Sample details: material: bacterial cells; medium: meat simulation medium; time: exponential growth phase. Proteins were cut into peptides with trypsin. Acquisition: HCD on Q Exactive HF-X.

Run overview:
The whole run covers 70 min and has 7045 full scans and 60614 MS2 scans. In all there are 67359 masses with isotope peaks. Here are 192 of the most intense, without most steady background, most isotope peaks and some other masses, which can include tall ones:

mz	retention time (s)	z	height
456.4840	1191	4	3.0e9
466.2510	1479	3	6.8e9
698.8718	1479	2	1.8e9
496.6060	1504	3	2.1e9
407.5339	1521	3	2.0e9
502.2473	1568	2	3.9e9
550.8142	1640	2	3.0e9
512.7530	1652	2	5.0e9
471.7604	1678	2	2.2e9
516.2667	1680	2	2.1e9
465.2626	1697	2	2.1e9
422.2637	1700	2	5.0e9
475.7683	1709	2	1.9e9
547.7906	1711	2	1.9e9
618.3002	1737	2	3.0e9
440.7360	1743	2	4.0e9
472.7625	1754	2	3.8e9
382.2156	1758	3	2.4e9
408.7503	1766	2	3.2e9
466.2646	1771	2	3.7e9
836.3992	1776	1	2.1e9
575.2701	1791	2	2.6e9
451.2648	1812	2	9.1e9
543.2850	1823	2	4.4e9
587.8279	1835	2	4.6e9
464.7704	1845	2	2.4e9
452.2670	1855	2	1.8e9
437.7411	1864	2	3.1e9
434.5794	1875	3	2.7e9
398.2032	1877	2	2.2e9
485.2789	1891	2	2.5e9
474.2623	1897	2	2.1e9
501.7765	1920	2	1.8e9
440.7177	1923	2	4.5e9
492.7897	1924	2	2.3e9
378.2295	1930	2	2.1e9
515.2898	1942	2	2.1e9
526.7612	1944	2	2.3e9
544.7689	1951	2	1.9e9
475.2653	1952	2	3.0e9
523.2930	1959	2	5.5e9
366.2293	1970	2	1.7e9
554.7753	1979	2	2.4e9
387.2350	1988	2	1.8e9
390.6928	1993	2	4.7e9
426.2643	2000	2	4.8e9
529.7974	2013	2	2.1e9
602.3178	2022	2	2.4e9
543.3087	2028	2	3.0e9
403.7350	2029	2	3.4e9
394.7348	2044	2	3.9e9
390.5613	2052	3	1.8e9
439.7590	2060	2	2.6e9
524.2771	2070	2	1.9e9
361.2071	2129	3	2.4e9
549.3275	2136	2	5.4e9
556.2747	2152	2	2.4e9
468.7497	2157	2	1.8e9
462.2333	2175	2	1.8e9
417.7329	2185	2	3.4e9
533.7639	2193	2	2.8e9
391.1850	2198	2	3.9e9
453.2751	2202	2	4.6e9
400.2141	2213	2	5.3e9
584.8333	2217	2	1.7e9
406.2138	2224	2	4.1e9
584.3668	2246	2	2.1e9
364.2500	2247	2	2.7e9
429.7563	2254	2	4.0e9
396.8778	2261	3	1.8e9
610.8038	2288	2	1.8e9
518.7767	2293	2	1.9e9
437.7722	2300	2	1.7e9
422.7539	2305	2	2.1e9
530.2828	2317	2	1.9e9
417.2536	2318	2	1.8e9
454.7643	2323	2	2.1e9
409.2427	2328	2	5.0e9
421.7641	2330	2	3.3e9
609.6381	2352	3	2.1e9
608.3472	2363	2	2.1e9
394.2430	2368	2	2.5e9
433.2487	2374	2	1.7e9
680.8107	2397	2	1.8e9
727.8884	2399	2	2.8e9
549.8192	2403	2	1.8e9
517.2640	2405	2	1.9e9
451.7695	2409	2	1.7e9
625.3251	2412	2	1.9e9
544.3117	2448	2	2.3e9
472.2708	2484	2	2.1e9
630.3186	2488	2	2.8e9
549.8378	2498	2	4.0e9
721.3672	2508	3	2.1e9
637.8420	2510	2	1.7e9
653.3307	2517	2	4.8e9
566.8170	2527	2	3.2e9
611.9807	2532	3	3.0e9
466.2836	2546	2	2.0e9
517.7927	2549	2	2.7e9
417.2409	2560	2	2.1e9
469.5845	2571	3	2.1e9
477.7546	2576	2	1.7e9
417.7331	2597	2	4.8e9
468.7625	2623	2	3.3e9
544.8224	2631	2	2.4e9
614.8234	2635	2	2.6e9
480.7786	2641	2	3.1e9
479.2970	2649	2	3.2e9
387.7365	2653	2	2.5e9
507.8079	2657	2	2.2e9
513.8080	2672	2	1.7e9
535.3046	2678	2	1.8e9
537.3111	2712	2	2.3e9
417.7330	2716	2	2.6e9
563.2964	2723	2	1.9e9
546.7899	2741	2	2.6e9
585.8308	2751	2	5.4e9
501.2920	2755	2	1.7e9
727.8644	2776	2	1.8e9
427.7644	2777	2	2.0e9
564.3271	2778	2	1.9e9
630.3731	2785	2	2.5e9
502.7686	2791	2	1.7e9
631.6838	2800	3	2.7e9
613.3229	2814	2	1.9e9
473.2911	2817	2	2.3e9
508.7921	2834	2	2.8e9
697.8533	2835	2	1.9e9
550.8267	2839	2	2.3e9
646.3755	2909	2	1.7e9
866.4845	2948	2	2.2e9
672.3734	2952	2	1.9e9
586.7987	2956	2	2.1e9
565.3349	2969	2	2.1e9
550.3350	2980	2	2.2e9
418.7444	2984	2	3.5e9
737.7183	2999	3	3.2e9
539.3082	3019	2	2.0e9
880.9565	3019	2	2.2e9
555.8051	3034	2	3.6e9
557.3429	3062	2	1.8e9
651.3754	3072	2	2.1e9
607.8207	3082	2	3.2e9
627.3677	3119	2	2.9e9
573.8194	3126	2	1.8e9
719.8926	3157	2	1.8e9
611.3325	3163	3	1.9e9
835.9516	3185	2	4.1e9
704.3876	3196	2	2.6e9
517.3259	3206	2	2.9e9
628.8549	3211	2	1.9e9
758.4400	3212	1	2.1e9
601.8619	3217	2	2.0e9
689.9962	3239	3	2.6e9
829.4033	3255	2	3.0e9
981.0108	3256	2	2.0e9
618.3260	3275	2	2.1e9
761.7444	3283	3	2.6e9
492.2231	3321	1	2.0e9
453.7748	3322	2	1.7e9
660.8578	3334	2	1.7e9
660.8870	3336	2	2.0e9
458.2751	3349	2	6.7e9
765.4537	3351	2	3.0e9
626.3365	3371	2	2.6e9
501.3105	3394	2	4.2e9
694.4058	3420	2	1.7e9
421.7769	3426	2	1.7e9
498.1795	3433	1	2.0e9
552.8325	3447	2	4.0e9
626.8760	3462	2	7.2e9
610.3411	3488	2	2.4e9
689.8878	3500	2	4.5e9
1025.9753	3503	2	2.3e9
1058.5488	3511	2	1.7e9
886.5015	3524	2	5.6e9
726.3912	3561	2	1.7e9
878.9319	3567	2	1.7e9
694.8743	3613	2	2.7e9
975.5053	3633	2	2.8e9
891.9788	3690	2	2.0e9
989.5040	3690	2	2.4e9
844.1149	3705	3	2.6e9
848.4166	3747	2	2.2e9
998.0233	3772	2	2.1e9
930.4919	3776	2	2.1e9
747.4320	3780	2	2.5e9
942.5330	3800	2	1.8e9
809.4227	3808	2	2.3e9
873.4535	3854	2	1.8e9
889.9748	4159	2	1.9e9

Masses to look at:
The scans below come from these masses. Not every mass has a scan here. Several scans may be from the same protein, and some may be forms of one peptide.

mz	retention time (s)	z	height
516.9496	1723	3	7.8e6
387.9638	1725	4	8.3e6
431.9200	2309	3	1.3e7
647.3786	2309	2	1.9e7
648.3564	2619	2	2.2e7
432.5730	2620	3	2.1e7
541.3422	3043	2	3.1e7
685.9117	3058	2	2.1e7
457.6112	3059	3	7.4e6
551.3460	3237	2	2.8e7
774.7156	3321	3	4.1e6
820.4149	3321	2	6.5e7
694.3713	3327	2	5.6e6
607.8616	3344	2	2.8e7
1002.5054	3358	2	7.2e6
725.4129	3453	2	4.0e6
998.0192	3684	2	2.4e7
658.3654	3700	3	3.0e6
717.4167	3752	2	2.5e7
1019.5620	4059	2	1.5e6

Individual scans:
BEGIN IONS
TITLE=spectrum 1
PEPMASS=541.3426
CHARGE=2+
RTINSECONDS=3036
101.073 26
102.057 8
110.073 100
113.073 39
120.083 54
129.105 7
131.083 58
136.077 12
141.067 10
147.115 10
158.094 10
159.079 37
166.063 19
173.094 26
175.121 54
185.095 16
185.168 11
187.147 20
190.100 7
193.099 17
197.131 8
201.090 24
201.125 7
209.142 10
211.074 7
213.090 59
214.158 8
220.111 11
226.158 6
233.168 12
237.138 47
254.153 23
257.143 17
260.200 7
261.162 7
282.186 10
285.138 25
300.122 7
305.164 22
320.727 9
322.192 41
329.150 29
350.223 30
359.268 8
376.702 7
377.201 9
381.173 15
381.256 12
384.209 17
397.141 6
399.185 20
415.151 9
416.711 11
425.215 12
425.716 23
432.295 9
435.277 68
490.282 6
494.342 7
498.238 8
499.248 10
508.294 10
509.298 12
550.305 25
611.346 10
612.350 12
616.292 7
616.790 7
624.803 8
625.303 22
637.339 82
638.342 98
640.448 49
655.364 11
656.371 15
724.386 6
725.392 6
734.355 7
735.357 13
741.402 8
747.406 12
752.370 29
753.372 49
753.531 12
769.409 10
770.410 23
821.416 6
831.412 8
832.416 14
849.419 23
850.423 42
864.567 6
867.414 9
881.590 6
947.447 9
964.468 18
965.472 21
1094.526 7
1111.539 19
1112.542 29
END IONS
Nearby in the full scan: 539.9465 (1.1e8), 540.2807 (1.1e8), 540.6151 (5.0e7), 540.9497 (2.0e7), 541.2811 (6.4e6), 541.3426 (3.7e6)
Ion assignments: 147.115 y1 +K, 260.200 y2 +L, 359.268 y3 +V, 640.448 y6 +PAI, 320.727 y6 2+, 753.531 y7 +L, 881.590 y8 +Q, 201.090 b2 +AE, 329.150 b3 +Q, 129.105 y1-H2O, 864.567 y8-NH3, 173.094 a2, 101.073 Imm-Q, 102.057 Imm-E
Best match: AEQLPAIVLK (90%)
Protein: DNA polymerase III polC-type (KIJ12_08020, A0A9Q3SY34)

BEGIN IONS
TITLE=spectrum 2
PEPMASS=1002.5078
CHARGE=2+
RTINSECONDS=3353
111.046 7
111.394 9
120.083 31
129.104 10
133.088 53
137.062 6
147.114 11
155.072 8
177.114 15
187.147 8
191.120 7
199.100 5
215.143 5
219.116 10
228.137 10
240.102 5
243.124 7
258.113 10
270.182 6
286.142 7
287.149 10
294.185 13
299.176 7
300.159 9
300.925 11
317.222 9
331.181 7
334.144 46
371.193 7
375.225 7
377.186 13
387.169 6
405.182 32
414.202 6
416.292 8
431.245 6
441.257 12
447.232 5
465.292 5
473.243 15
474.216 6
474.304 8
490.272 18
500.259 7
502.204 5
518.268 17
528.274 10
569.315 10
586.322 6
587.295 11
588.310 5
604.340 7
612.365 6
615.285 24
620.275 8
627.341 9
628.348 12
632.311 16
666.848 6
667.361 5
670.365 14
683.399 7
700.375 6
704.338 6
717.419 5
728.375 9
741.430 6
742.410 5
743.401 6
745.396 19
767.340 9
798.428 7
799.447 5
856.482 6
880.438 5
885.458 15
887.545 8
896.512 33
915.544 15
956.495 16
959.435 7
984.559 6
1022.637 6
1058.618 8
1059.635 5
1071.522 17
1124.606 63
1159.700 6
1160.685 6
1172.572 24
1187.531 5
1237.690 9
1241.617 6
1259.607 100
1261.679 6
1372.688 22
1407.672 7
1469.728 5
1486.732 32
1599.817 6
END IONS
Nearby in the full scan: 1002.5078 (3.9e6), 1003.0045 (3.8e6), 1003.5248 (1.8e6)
Ion assignments: 147.114 y1 +K, 294.185 y2 +F, 441.257 y3 +F, 569.315 y4 +Q, 670.365 y5 +T, 798.428 y6 +Q, 885.458 y7 +S, 956.495 y8 +A, 1071.522 y9 +D, 1172.572 y10 +T, 1259.607 y11 +S, 1372.688 y12 +I, 1486.732 y13 +N, 1599.817 y14 +L, 219.116 b2 +FA, 334.144 b3 +D, 405.182 b4 +A, 518.268 b5 +L, 632.311 b6 +N, 745.396 b7 +I, 129.104 y1-H2O, 387.169 b4-H2O, 500.259 b5-H2O, 615.285 b6-NH3, 728.375 b7-NH3, 191.120 a2, 377.186 a4, 490.272 a5, 228.137 int(LN), 258.113 int(ADA), 299.176 int(ALN), 300.159 int(DAL), 414.202 int(DALN), 120.083 Imm-F
Best match: FADALNISTDASQTQFFK (99%)
Protein: DNA polymerase III polC-type (KIJ12_08020, A0A9Q3SY34)

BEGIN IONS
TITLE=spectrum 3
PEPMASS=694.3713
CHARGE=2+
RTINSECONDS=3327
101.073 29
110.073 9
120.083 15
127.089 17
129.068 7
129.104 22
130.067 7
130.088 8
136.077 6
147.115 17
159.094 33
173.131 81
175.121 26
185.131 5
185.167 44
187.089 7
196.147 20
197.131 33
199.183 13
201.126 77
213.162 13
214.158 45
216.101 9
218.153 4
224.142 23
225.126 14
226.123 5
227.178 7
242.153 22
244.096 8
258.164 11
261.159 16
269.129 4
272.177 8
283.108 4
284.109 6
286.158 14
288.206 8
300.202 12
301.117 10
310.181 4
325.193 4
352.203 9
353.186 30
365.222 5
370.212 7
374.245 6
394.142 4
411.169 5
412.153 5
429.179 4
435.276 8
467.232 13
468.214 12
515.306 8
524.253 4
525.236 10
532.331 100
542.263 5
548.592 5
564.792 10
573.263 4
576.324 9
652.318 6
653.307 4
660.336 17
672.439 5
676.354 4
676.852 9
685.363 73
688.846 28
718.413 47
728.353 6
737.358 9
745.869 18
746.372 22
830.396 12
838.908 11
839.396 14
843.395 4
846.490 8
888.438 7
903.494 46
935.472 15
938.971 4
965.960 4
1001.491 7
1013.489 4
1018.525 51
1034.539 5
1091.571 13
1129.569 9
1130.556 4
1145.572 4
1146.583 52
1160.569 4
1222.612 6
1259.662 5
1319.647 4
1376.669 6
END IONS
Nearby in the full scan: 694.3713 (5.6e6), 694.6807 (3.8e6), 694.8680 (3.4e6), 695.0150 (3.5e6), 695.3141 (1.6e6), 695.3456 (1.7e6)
Ion assignments: 175.121 y1 +R, 288.206 y2 +L, 435.276 y3 +F, 532.331 y4 +P, 718.413 y5 +W, 903.494 y7 +GQ, 1018.525 y8 +D, 1146.583 y9 +Q, 1259.662 y10 +L, 242.153 b2 +QL, 370.212 b3 +Q, 542.263 b5 +DG, 515.306 y4-NH3, 1001.491 y8-NH3, 564.792 y9-H2O 2+, 224.142 b2-H2O, 225.126 b2-NH3, 352.203 b3-H2O, 353.186 b3-NH3, 467.232 b4-H2O, 468.214 b4-NH3, 524.253 b5-H2O, 525.236 b5-NH3, 652.318 b6-H2O, 101.073 a1, 214.158 a2, 685.363 prec-H2O 2+, 216.101 int(QD-CO), 244.096 int(QD), 301.117 int(QDG), 429.179 int(QDGQ), 120.083 Imm-F, 159.094 Imm-W
Best match: QLQDGQWPFLR (99%)
Protein: DNA polymerase III polC-type (KIJ12_08020, A0A9Q3SY34)

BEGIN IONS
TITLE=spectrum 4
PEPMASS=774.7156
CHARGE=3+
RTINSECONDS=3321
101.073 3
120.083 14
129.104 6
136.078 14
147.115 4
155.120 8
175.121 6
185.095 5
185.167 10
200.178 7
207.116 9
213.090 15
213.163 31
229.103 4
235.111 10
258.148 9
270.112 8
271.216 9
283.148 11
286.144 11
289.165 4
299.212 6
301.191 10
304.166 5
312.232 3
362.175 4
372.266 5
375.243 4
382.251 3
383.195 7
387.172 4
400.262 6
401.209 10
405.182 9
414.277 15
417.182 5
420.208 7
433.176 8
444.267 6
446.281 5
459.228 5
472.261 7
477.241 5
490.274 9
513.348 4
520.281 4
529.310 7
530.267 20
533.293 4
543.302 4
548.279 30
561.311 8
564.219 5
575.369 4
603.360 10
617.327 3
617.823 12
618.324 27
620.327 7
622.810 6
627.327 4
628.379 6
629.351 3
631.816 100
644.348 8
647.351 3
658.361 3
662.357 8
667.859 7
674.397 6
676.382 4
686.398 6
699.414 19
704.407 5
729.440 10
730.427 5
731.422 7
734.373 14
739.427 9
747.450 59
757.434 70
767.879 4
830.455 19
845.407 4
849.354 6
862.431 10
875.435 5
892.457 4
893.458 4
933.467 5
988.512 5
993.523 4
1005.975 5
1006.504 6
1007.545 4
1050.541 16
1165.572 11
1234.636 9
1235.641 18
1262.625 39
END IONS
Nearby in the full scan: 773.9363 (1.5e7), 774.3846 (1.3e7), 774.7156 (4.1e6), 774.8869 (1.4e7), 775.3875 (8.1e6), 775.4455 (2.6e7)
Ion assignments: 175.121 y1 +R, 289.165 y2 +N, 420.208 y3 +M, 533.293 y4 +L, 620.327 y5 +S, 734.373 y6 +N, 862.431 y7 +Q, 933.467 y8 +A, 235.111 b2 +AY, 875.435 b7, 988.512 b8 +L, 845.407 y7-NH3, 207.116 a2, 101.073 Imm-Q, 120.083 Imm-F, 136.078 Imm-Y
Best match: AYIFGHWLTANDAQNSLMNR (90%)
Protein: DNA polymerase III polC-type (KIJ12_08020, A0A9Q3SY34)

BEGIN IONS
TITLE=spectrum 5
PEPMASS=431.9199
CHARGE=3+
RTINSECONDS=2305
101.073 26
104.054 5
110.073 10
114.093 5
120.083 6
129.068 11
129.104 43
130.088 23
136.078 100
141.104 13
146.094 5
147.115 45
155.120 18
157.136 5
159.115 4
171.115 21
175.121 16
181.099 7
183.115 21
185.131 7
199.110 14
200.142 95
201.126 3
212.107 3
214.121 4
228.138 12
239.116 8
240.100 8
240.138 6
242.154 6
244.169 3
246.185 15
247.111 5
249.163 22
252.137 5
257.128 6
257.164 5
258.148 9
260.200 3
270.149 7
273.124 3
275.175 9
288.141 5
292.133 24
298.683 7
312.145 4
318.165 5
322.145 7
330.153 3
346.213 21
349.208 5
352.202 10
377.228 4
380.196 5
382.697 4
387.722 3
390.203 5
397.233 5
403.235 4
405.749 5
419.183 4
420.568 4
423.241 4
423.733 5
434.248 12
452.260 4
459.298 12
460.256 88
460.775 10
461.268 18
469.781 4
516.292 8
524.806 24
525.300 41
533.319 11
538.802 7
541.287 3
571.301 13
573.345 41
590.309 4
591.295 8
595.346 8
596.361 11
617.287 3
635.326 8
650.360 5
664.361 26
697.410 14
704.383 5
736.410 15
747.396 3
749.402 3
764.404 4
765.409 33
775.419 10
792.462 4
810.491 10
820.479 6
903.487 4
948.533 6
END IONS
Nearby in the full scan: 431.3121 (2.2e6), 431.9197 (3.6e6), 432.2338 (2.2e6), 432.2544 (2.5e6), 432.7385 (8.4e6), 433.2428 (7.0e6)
Ion assignments: 147.115 y1 +K, 275.175 y2 +Q, 346.213 y3 +A, 459.298 y4 +I, 596.361 y5 +H, 298.683 y5 2+, 697.410 y6 +T, 349.208 y6 2+, 810.491 y7 +L, 405.749 y7 2+, 469.781 y8 2+ +Q, 228.138 b2 +NI, 948.533 b8, 129.104 y1-H2O, 130.088 y1-NH3, 257.164 y2-H2O, 258.148 y2-NH3, 397.233 y7-NH3 2+, 460.775 y8-H2O 2+, 461.268 y8-NH3 2+, 524.806 y9-H2O 2+, 525.300 y9-NH3 2+, 200.142 a2, 352.202 int(LTH), 423.241 int(THIA), 101.073 Imm-Q, 110.073 Imm-H
Best match: NIQQLTHIAQK (99%)
Protein: DNA polymerase III polC-type (KIJ12_08020, A0A9Q3SY34)

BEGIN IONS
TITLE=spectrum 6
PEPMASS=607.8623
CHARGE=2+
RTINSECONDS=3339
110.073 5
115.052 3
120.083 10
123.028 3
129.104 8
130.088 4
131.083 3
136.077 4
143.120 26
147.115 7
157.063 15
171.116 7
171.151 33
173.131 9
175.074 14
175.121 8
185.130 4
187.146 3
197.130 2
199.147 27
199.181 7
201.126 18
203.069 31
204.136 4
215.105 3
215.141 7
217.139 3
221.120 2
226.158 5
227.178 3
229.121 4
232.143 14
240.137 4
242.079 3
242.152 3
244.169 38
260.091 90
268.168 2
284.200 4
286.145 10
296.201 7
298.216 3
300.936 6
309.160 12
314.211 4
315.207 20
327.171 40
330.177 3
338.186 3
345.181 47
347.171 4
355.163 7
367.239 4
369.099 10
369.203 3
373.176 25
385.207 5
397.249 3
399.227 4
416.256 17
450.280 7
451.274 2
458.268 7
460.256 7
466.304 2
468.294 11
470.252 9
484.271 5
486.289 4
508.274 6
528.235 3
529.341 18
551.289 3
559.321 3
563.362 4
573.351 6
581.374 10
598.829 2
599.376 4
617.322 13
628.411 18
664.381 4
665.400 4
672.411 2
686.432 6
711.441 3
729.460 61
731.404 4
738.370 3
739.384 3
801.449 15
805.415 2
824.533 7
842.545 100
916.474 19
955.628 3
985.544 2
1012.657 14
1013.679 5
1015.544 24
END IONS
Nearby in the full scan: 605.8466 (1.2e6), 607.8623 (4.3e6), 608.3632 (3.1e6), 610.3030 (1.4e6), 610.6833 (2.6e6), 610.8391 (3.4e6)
Ion assignments: 147.115 y1 +K, 244.169 y2 +P, 315.207 y3 +A, 416.256 y4 +T, 529.341 y5 +L, 628.411 y6 +V, 729.460 y7 +T, 842.545 y8 +L, 955.628 y9 +I, 1012.657 y10 +G, 203.069 b2 +SD, 260.091 b3 +G, 373.176 b4 +I, 129.104 y1-H2O, 130.088 y1-NH3, 226.158 y2-H2O, 399.227 y4-NH3, 824.533 y8-H2O, 242.079 b3-H2O, 355.163 b4-H2O, 175.074 a2, 345.181 a4, 143.120 int(GI-CO), 171.116 int(GI), 173.131 int(TV-CO), 187.146 int(LT-CO), 197.130 int(LT-H2O), 199.181 int(IL-CO), 201.126 int(TV), 215.141 int(LT), 227.178 int(IL), 284.200 int(GIL), 286.145 int(DGI), 296.201 int(LTV-H2O), 314.211 int(LTV)
Best match: SDGILTVLTAPK (99%)
Protein: DNA polymerase III polC-type (KIJ12_08020, A0A9Q3SY34)

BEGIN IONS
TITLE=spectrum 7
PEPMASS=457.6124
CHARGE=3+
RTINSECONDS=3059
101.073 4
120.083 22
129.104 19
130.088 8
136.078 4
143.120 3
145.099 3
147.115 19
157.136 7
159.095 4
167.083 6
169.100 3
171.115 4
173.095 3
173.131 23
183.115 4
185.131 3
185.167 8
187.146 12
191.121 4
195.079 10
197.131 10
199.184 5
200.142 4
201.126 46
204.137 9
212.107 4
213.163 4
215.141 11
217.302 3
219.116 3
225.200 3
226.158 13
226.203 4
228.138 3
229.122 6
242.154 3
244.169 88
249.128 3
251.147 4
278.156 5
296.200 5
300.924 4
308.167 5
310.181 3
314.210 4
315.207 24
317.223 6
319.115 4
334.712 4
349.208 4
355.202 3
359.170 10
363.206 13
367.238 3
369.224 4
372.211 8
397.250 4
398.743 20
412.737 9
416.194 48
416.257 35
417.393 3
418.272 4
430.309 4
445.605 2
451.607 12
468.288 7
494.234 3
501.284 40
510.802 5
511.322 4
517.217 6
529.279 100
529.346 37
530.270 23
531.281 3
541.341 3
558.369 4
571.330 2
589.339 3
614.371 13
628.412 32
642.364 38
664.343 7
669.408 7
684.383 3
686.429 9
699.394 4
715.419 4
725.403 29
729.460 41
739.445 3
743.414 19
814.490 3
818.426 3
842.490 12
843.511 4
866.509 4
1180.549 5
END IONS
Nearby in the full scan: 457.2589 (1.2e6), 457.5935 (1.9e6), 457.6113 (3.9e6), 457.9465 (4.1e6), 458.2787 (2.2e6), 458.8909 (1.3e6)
Compared with scan 6, this peptide measures about 156.11 Da heavier. Shared peaks include scan 6's y1, y2, y3, y4, y5, y6 and y7. Moved by the same mass: that scan's b2 to 359.170 (b3 here), b3 to 416.194 (b4 here), b4 to 529.279 (b5 here).
Ion assignments: 147.115 y1 +K, 244.169 y2 +P, 315.207 y3 +A, 416.257 y4 +T, 529.346 y5 +L, 628.412 y6 +V, 729.460 y7 +T, 359.170 b3 +RSD, 416.194 b4 +G, 529.279 b5 +I, 642.364 b6 +L, 743.414 b7 +T, 372.211 b7 2+, 842.490 b8 +V, 129.104 y1-H2O, 130.088 y1-NH3, 226.158 y2-H2O, 725.403 b7-H2O, 363.206 b7-H2O 2+, 412.737 b8-H2O 2+, 501.284 a5, 614.371 a6, 715.419 a7, 814.490 a8, 451.607 prec-H2O 3+, 143.120 int(GI-CO), 145.099 int(TA-CO), 169.100 int(AP), 171.115 int(GI), 173.095 int(TA), 173.131 int(TV-CO), 183.115 int(TV-H2O), 185.167 int(VL-CO), 187.146 int(LT-CO), 197.131 int(LT-H2O), 201.126 int(TV), 213.163 int(VL), 215.141 int(LT), 296.200 int(LTV-H2O), 314.210 int(LTV)
Best match: RSDGILTVLTAPK (99%)
Protein: DNA polymerase III polC-type (KIJ12_08020, A0A9Q3SY34)

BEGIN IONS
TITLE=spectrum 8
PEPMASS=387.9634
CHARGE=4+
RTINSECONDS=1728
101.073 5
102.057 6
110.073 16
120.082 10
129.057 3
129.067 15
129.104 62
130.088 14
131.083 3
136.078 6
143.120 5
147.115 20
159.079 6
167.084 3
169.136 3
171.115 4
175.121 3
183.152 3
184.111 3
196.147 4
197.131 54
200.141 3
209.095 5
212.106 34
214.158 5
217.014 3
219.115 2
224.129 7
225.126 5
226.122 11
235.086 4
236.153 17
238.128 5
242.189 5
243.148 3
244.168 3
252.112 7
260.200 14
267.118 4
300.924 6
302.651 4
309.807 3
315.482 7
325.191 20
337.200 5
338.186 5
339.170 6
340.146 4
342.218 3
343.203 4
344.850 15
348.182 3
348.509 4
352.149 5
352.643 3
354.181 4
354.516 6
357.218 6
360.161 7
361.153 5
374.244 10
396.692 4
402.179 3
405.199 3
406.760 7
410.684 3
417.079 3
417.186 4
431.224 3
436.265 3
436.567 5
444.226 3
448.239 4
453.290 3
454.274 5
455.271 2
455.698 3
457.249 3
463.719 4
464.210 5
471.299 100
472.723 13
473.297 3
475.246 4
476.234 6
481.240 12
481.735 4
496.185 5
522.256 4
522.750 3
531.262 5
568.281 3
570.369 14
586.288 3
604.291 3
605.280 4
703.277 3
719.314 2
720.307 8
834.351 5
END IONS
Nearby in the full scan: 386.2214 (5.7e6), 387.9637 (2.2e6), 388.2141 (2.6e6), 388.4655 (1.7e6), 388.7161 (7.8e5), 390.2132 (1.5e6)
Ion assignments: 147.115 y1 +K, 260.200 y2 +L, 374.244 y3 +N, 471.299 y4 +P, 236.153 y4 2+, 570.369 y5 +V, 406.760 y7 2+ +NK, 436.567 y11 3+, 129.104 y1-H2O, 130.088 y1-NH3, 242.189 y2-H2O, 357.218 y3-NH3, 453.290 y4-H2O, 454.274 y4-NH3, 455.271 y8-H2O 2+, 225.126 b2-NH3, 338.186 b3-H2O, 339.170 b3-NH3, 475.246 b4-H2O, 476.234 b4-NH3, 238.128 b4-H2O 2+, 604.291 b5-H2O, 605.280 b5-NH3, 302.651 b5-H2O 2+, 719.314 b6-H2O, 720.307 b6-NH3, 360.161 b6-H2O 2+, 834.351 b7-NH3, 417.186 b7-H2O 2+, 531.262 b9-NH3 2+, 101.073 a1, 214.158 a2, 325.191 int(PNL), 342.218 int(NKV), 457.249 int(DNKV), 496.185 int(NHED), 102.057 Imm-E, 110.073 Imm-H
Best match: QINHEDNKVPNLK (99%)
Protein: DNA polymerase III polC-type (KIJ12_08020, A0A9Q3SY34)

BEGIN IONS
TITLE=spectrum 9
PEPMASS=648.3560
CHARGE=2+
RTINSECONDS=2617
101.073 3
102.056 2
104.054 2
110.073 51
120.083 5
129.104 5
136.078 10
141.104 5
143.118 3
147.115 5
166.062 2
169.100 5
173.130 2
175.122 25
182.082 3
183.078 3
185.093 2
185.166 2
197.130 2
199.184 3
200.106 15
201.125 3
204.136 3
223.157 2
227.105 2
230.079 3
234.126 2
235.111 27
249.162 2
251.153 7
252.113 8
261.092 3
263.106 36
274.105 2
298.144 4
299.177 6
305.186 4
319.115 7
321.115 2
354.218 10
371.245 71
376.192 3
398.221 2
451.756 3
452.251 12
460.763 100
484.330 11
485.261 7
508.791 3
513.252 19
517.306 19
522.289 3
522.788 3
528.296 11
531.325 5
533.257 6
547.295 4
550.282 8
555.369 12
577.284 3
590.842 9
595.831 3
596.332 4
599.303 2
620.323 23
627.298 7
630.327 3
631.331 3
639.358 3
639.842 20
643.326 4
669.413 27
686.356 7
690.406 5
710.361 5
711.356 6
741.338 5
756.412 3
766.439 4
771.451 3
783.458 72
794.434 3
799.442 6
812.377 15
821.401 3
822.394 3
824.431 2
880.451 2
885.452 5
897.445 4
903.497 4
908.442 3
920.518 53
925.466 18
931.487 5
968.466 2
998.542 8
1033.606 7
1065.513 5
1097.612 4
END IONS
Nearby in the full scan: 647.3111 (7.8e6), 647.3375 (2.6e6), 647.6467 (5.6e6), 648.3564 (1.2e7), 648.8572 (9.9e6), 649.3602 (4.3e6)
Ion assignments: 175.122 y1 +R, 371.245 y3 +PV, 484.330 y4 +I, 555.369 y5 +A, 669.413 y6 +N, 783.458 y7 +N, 920.518 y8 +H, 460.763 y8 2+, 1033.606 y9 +I, 517.306 y9 2+, 590.842 y10 2+ +F, 263.106 b2 +DF, 376.192 b3 +I, 513.252 b4 +H, 627.298 b5 +N, 741.338 b6 +N, 812.377 b7 +A, 925.466 b8 +I, 354.218 y3-NH3, 903.497 y8-NH3, 452.251 y8-NH3 2+, 508.791 y9-NH3 2+, 908.442 b8-NH3, 235.111 a2, 485.261 a4, 599.303 a5, 639.842 prec-NH3 2+, 197.130 int(PV), 223.157 int(IH-CO), 251.153 int(IH), 252.113 int(HN), 398.221 int(FIH), 110.073 Imm-H, 120.083 Imm-F
Best match: DFIHNNAIPVR (99%)
Protein: DNA polymerase III polC-type (KIJ12_08020, A0A9Q3SY34)
Another precursor seems to contribute: AQVIEIDPANAR (2+), giving 200.106 b2, 299.177 b3, 528.296 y5, 643.326 y6, 756.412 y7, 885.452 y8, 998.542 y9, 1097.612 y10

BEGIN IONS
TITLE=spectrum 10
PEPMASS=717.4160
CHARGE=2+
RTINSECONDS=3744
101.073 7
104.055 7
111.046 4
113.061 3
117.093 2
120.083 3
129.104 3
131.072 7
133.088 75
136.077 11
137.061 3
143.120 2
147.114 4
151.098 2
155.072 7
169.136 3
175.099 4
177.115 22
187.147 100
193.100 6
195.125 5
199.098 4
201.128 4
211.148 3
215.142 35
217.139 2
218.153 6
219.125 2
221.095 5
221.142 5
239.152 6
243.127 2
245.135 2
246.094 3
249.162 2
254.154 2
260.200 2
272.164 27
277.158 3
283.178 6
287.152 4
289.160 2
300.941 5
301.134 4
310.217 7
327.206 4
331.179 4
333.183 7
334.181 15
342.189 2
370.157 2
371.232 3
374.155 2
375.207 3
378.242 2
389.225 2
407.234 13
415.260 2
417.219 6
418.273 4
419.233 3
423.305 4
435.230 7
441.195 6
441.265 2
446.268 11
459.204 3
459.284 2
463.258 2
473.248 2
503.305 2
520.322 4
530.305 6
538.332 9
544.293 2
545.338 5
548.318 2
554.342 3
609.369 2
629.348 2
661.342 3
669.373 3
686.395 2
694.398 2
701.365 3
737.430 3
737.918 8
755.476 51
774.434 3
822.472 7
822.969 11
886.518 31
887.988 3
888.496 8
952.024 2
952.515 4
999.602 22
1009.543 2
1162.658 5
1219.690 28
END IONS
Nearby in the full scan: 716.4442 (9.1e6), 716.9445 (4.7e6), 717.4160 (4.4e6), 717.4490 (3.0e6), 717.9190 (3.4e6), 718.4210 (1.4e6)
Ion assignments: 147.114 y1 +K, 218.153 y2 +A, 333.183 y3 +D, 446.268 y4 +L, 545.338 y5 +V, 755.476 y7 +PL, 378.242 y7 2+, 886.518 y8 +M, 999.602 y9 +L, 1162.658 y10 +Y, 1219.690 y11 +G, 215.142 b2 +TL, 272.164 b3 +G, 435.230 b4 +Y, 548.318 b5 +L, 129.104 y1-H2O, 201.128 y2-NH3, 254.154 b3-H2O, 417.219 b4-H2O, 530.305 b5-H2O, 661.342 b6-H2O, 187.147 a2, 407.234 a4, 520.322 a5, 193.100 int(GY-CO), 211.148 int(PL), 217.139 int(LM-CO), 221.095 int(GY), 245.135 int(LM), 249.162 int(YL-CO), 277.158 int(YL), 310.217 int(PLV), 334.181 int(LGY), 342.189 int(LMP), 423.305 int(PLVL), 538.332 int(PLVLD), 609.369 int(PLVLDA), 104.055 Imm-M, 136.077 Imm-Y
Best match: TLGYLMPLVLDAK (99%)
Protein: DNA polymerase III polC-type (KIJ12_08020, A0A9Q3SY34)

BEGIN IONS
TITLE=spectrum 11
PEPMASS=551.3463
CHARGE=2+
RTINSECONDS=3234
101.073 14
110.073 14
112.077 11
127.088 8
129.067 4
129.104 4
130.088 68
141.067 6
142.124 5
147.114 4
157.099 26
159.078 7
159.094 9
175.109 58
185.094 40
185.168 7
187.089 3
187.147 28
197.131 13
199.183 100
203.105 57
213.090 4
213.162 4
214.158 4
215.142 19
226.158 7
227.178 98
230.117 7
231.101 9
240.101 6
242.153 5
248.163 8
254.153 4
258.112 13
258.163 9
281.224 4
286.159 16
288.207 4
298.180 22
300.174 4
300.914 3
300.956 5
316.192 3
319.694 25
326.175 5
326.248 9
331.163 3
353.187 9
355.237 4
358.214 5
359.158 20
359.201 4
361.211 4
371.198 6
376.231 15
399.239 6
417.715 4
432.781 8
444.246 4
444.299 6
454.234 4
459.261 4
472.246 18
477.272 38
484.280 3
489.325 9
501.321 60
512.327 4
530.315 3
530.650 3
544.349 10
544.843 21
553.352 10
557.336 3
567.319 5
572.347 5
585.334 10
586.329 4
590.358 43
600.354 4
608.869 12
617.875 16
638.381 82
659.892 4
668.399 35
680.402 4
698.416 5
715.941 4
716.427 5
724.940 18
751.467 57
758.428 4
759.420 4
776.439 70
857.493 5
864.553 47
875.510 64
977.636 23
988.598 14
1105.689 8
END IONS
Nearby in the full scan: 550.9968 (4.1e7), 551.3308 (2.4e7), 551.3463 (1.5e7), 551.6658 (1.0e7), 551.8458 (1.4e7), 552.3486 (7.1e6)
Ion assignments: 147.114 y1 +K, 248.163 y2 +T, 477.272 y4 +TQ, 590.358 y5 +L, 776.439 y6 +W, 875.510 y7 +V, 988.598 y8 +L, 227.178 b2 +IL, 326.248 b3 +V, 512.327 b4 +W, 129.104 y1-H2O, 130.088 y1-NH3, 358.214 y3-H2O, 359.201 y3-NH3, 459.261 y4-H2O, 572.347 y5-H2O, 758.428 y6-H2O, 759.420 y6-NH3, 857.493 y7-H2O, 199.183 a2, 331.163 int(TQT), 101.073 Imm-Q, 159.094 Imm-W
Best match: ILVWLTQTK (99%)
Protein: DNA polymerase III polC-type (KIJ12_08020, A0A9Q3SY34)
Another precursor seems to contribute: TTLTEQLLLHGGVIR (3+), giving 203.105 b2, 288.207 y2, 316.192 b3, 444.299 y4, 501.321 y5, 638.381 y6, 751.467 y7, 864.553 y8, 977.636 y9

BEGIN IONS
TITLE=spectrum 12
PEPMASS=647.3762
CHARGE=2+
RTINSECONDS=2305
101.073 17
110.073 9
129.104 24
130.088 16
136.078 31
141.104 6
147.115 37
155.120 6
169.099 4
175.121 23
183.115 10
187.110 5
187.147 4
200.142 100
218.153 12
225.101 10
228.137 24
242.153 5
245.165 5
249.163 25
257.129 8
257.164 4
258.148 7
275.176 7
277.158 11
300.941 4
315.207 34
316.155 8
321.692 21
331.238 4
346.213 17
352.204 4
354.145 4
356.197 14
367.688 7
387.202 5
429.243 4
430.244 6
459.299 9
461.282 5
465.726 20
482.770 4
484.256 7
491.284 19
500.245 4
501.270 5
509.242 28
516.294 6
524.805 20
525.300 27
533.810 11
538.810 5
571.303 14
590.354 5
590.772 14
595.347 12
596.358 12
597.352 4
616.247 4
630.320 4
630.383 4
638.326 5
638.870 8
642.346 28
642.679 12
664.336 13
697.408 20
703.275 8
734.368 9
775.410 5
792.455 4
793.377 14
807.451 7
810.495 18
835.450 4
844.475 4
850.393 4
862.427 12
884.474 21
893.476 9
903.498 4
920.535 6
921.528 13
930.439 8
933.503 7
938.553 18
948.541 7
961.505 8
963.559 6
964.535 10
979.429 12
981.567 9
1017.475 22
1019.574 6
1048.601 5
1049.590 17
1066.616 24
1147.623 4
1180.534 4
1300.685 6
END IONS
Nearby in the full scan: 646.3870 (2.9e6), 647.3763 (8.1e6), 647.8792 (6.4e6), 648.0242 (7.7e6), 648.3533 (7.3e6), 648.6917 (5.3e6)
Same neutral mass as scan 5, in a different charge state and at about the same time. Shared peaks include scan 5's b8, y1, y2, y3, y4, y5, y6 and y7.
Ion assignments: 147.115 y1 +K, 275.176 y2 +Q, 346.213 y3 +A, 459.299 y4 +I, 596.358 y5 +H, 697.408 y6 +T, 810.495 y7 +L, 938.553 y8 +Q, 1066.616 y9 +Q, 533.810 y9 2+, 590.354 y10 2+ +I, 228.137 b2 +NI, 356.197 b3 +Q, 484.256 b4 +Q, 835.450 b7 +LTH, 948.541 b8 +I, 1019.574 b9 +A, 129.104 y1-H2O, 130.088 y1-NH3, 257.164 y2-H2O, 258.148 y2-NH3, 920.535 y8-H2O, 921.528 y8-NH3, 1048.601 y9-H2O, 1049.590 y9-NH3, 524.805 y9-H2O 2+, 525.300 y9-NH3 2+, 200.142 a2, 352.204 int(LTH), 101.073 Imm-Q, 110.073 Imm-H
Best match: NIQQLTHIAQK (99%)
Protein: DNA polymerase III polC-type (KIJ12_08020, A0A9Q3SY34)
Another precursor seems to contribute: RVGGSNYQVPIEVRPDR (3+), giving 175.121 y1, 387.202 y3, 571.303 b6, 734.368 b7, 862.427 b8, 1300.685 b12

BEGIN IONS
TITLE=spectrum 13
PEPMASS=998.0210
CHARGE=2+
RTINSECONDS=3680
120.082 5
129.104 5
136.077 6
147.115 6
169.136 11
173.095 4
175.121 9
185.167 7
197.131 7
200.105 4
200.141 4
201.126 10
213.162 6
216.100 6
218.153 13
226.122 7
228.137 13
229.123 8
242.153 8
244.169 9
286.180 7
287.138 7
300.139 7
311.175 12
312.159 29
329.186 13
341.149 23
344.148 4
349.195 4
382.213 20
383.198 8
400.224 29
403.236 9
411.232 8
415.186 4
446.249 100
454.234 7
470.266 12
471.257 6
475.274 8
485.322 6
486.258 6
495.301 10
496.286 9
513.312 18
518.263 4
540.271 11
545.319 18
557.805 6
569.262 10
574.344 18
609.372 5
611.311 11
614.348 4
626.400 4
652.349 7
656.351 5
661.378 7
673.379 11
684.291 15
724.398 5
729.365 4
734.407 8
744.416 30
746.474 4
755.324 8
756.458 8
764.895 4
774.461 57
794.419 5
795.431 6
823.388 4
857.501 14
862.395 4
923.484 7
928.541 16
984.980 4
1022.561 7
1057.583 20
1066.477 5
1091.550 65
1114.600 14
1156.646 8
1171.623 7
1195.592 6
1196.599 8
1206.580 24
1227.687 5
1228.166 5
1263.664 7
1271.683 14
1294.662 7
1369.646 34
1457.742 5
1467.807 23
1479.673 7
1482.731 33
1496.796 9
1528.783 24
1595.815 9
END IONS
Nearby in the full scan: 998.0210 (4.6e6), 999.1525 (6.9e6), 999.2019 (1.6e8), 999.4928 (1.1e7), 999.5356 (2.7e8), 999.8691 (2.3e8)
Ion assignments: 175.121 y1 +R, 403.236 y3 +LD, 518.263 y4 +D, 794.419 y6 +YI, 1091.550 y9 +PAE, 1206.580 y10 +D, 1369.646 y11 +Y, 1482.731 y12 +L, 1595.815 y13 +I, 228.137 b2 +LN, 329.186 b3 +T, 400.224 b4 +A, 513.312 b5 +I, 626.400 b6 +L, 311.175 b3-H2O, 312.159 b3-NH3, 382.213 b4-H2O, 383.198 b4-NH3, 495.301 b5-H2O, 496.286 b5-NH3, 609.372 b6-NH3, 200.141 a2, 286.180 int(TAI), 287.138 int(NTA), 344.148 int(DLD), 136.077 Imm-Y
Best match: LNTAILYDPAEYIDLDR (99%)
Protein: DNA polymerase III polC-type (KIJ12_08020, A0A9Q3SY34)

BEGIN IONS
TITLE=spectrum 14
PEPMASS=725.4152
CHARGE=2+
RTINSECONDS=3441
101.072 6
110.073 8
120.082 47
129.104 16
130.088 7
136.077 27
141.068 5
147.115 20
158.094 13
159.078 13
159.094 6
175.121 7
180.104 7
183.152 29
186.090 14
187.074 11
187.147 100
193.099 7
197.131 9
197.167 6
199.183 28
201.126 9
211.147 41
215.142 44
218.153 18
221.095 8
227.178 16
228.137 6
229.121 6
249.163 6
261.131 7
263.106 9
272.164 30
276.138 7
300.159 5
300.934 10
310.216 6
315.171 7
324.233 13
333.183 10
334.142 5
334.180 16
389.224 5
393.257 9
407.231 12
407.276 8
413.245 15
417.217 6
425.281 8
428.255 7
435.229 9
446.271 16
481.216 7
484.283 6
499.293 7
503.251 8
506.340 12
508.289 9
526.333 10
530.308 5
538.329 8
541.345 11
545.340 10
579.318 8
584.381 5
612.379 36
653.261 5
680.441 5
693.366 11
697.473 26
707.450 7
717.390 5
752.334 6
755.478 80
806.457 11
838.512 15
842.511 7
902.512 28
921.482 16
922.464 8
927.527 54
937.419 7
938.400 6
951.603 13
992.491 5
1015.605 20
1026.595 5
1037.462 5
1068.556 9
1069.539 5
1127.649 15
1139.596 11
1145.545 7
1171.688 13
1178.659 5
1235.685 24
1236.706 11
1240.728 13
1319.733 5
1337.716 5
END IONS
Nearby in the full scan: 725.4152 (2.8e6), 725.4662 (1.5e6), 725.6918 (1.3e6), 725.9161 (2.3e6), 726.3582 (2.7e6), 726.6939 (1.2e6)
Against scan 10, the neutral mass is about 16.00 Da heavier. Shared peaks include that scan's b3, b4, y1, y2, y3, y4, y5 and y7. Moved by the same mass: scan 10's y8 to 902.512, y9 to 1015.605, y10 to 1178.659, y11 to 1235.685.
Ion assignments: 147.115 y1 +K, 218.153 y2 +A, 333.183 y3 +D, 446.271 y4 +L, 545.340 y5 +V, 755.478 y7 +PL, 902.512 y8 +M[+15.9949], 1015.605 y9 +L, 1178.659 y10 +Y, 1235.685 y11 +G, 215.142 b2 +TL, 272.164 b3 +G, 435.229 b4 +Y, 129.104 y1-H2O, 130.088 y1-NH3, 201.126 y2-NH3, 315.171 y3-H2O, 428.255 y4-H2O, 838.512 y8-CH4SO, 951.603 y9-CH4SO, 499.293 y9-H2O 2+, 1171.688 y11-CH4SO, 197.131 b2-H2O, 417.217 b4-H2O, 530.308 b5-H2O, 187.147 a2, 407.231 a4, 300.159 int(LDA), 310.216 int(PLV), 334.180 int(LGY), 481.216 int(GYLM[+15.9949]), 538.329 int(PLVLD), 136.077 Imm-Y
Best match: TLGYLM[+15.9949]PLVLDAK (99%)
Protein: DNA polymerase III polC-type (KIJ12_08020, A0A9Q3SY34)

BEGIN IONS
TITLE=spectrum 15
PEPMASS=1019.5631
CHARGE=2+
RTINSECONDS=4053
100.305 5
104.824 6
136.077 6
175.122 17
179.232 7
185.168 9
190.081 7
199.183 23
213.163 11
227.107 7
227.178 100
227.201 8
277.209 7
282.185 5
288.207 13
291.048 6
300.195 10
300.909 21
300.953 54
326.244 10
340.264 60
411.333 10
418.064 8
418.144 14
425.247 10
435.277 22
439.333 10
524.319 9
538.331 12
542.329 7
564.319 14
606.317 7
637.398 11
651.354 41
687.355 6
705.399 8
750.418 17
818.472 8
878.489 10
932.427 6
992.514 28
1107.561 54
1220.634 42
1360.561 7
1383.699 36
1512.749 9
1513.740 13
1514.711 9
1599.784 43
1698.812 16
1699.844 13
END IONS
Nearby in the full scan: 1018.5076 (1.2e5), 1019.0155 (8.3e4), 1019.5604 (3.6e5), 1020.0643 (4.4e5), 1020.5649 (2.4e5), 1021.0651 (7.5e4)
Ion assignments: 175.122 y1 +R, 288.207 y2 +L, 435.277 y3 +F, 564.319 y4 +E, 651.354 y5 +S, 750.418 y6 +V, 878.489 y7 +Q, 992.514 y8 +N, 1107.561 y9 +D, 1220.634 y10 +L, 1383.699 y11 +Y, 1512.749 y12 +E, 1599.784 y13 +S, 227.178 b2 +LL, 340.264 b3 +I, 439.333 b4 +V, 818.472 b7 +SEY, 637.398 b6-H2O, 199.183 a2, 185.168 int(IV-CO), 213.163 int(IV), 282.185 int(IVS-H2O), 300.195 int(IVS), 136.077 Imm-Y, 1513.740 y12 M+1
Best match: LLIVSEYLDNQVSEFLR (99%)
Protein: DNA polymerase III polC-type (KIJ12_08020, A0A9Q3SY34)

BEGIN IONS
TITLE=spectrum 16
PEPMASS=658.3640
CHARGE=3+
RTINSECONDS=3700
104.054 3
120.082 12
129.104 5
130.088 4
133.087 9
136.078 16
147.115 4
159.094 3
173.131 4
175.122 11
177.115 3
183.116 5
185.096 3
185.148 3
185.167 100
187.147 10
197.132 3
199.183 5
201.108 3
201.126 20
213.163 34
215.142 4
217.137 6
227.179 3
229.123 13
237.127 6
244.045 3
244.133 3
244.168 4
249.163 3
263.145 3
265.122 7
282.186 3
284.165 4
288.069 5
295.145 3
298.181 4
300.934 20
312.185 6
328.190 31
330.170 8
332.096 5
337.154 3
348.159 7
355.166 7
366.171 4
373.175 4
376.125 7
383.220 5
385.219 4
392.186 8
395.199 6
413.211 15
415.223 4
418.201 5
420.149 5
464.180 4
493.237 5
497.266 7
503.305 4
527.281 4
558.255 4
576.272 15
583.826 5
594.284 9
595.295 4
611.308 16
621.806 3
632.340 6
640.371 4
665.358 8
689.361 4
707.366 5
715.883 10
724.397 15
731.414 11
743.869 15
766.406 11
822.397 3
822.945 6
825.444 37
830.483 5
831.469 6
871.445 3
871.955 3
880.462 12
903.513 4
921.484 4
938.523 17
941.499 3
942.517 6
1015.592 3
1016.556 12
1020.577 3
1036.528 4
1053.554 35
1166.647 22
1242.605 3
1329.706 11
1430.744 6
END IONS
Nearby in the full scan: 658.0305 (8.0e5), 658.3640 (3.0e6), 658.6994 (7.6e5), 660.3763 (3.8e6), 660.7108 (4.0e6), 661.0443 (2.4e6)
Ion assignments: 175.122 y1 +R, 312.185 y2 +H, 383.220 y3 +A, 497.266 y4 +N, 611.308 y5 +N, 724.397 y6 +L, 825.444 y7 +T, 938.523 y8 +I, 1053.554 y9 +D, 527.281 y9 2+, 1166.647 y10 +L, 583.826 y10 2+, 1329.706 y11 +Y, 665.358 y11 2+, 1430.744 y12 +T, 715.883 y12 2+, 766.406 y13 2+ +T, 822.945 y14 2+ +L, 880.462 y15 2+ +D, 213.163 b2 +LV, 328.190 b3 +D, 594.284 y5-NH3, 707.366 y6-NH3, 1036.528 y9-NH3, 871.955 y15-NH3 2+, 185.167 a2, 187.147 int(LT-CO), 197.132 int(LT-H2O), 201.126 int(DL-CO), 215.142 int(LT), 229.123 int(DL), 237.127 int(TY-CO), 265.122 int(TY), 330.170 int(DLT), 348.159 int(TTY-H2O), 366.171 int(TTY), 392.186 int(YLD), 493.237 int(TYLD), 136.078 Imm-Y
Best match: LVDLTTYLDITLNNAHR with an M+1 precursor (99%)
Protein: DNA polymerase III polC-type (KIJ12_08020, A0A9Q3SY34)

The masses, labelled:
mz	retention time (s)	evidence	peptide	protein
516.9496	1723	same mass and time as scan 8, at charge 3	QINHEDNKVPNLK	DNA polymerase III polC-type (A0A9Q3SY34)
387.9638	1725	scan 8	QINHEDNKVPNLK	DNA polymerase III polC-type (A0A9Q3SY34)
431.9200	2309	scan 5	NIQQLTHIAQK	DNA polymerase III polC-type (A0A9Q3SY34)
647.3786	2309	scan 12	NIQQLTHIAQK	DNA polymerase III polC-type (A0A9Q3SY34)
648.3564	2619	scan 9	DFIHNNAIPVR	DNA polymerase III polC-type (A0A9Q3SY34)
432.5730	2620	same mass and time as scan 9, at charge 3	DFIHNNAIPVR	DNA polymerase III polC-type (A0A9Q3SY34)
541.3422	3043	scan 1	AEQLPAIVLK	DNA polymerase III polC-type (A0A9Q3SY34)
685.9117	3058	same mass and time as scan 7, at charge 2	RSDGILTVLTAPK	DNA polymerase III polC-type (A0A9Q3SY34)
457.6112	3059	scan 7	RSDGILTVLTAPK	DNA polymerase III polC-type (A0A9Q3SY34)
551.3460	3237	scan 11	ILVWLTQTK	DNA polymerase III polC-type (A0A9Q3SY34)
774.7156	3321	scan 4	AYIFGHWLTANDAQNSLMNR	DNA polymerase III polC-type (A0A9Q3SY34)
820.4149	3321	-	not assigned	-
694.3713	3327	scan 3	QLQDGQWPFLR	DNA polymerase III polC-type (A0A9Q3SY34)
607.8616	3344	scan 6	SDGILTVLTAPK	DNA polymerase III polC-type (A0A9Q3SY34)
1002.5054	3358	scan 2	FADALNISTDASQTQFFK	DNA polymerase III polC-type (A0A9Q3SY34)
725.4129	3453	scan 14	TLGYLM[+15.9949]PLVLDAK	DNA polymerase III polC-type (A0A9Q3SY34)
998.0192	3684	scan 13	LNTAILYDPAEYIDLDR	DNA polymerase III polC-type (A0A9Q3SY34)
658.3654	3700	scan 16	LVDLTTYLDITLNNAHR with an M+1 precursor	DNA polymerase III polC-type (A0A9Q3SY34)
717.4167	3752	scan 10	TLGYLMPLVLDAK	DNA polymerase III polC-type (A0A9Q3SY34)
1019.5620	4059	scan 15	LLIVSEYLDNQVSEFLR	DNA polymerase III polC-type (A0A9Q3SY34)

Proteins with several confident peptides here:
- Scans 1, 2, 3, 4, 5, 6, 7, 8, 9, 10, 11, 12, 13, 14, 15 and 16: 14 peptides of DNA polymerase III polC-type (KIJ12_08020, A0A9Q3SY34). These scans cover residues 55-65, 136-152, 171-191, 243-262, 270-282, 286-298, 330-364, 367-375, 504-516, 600-616 and 627-637 of its 801 residues.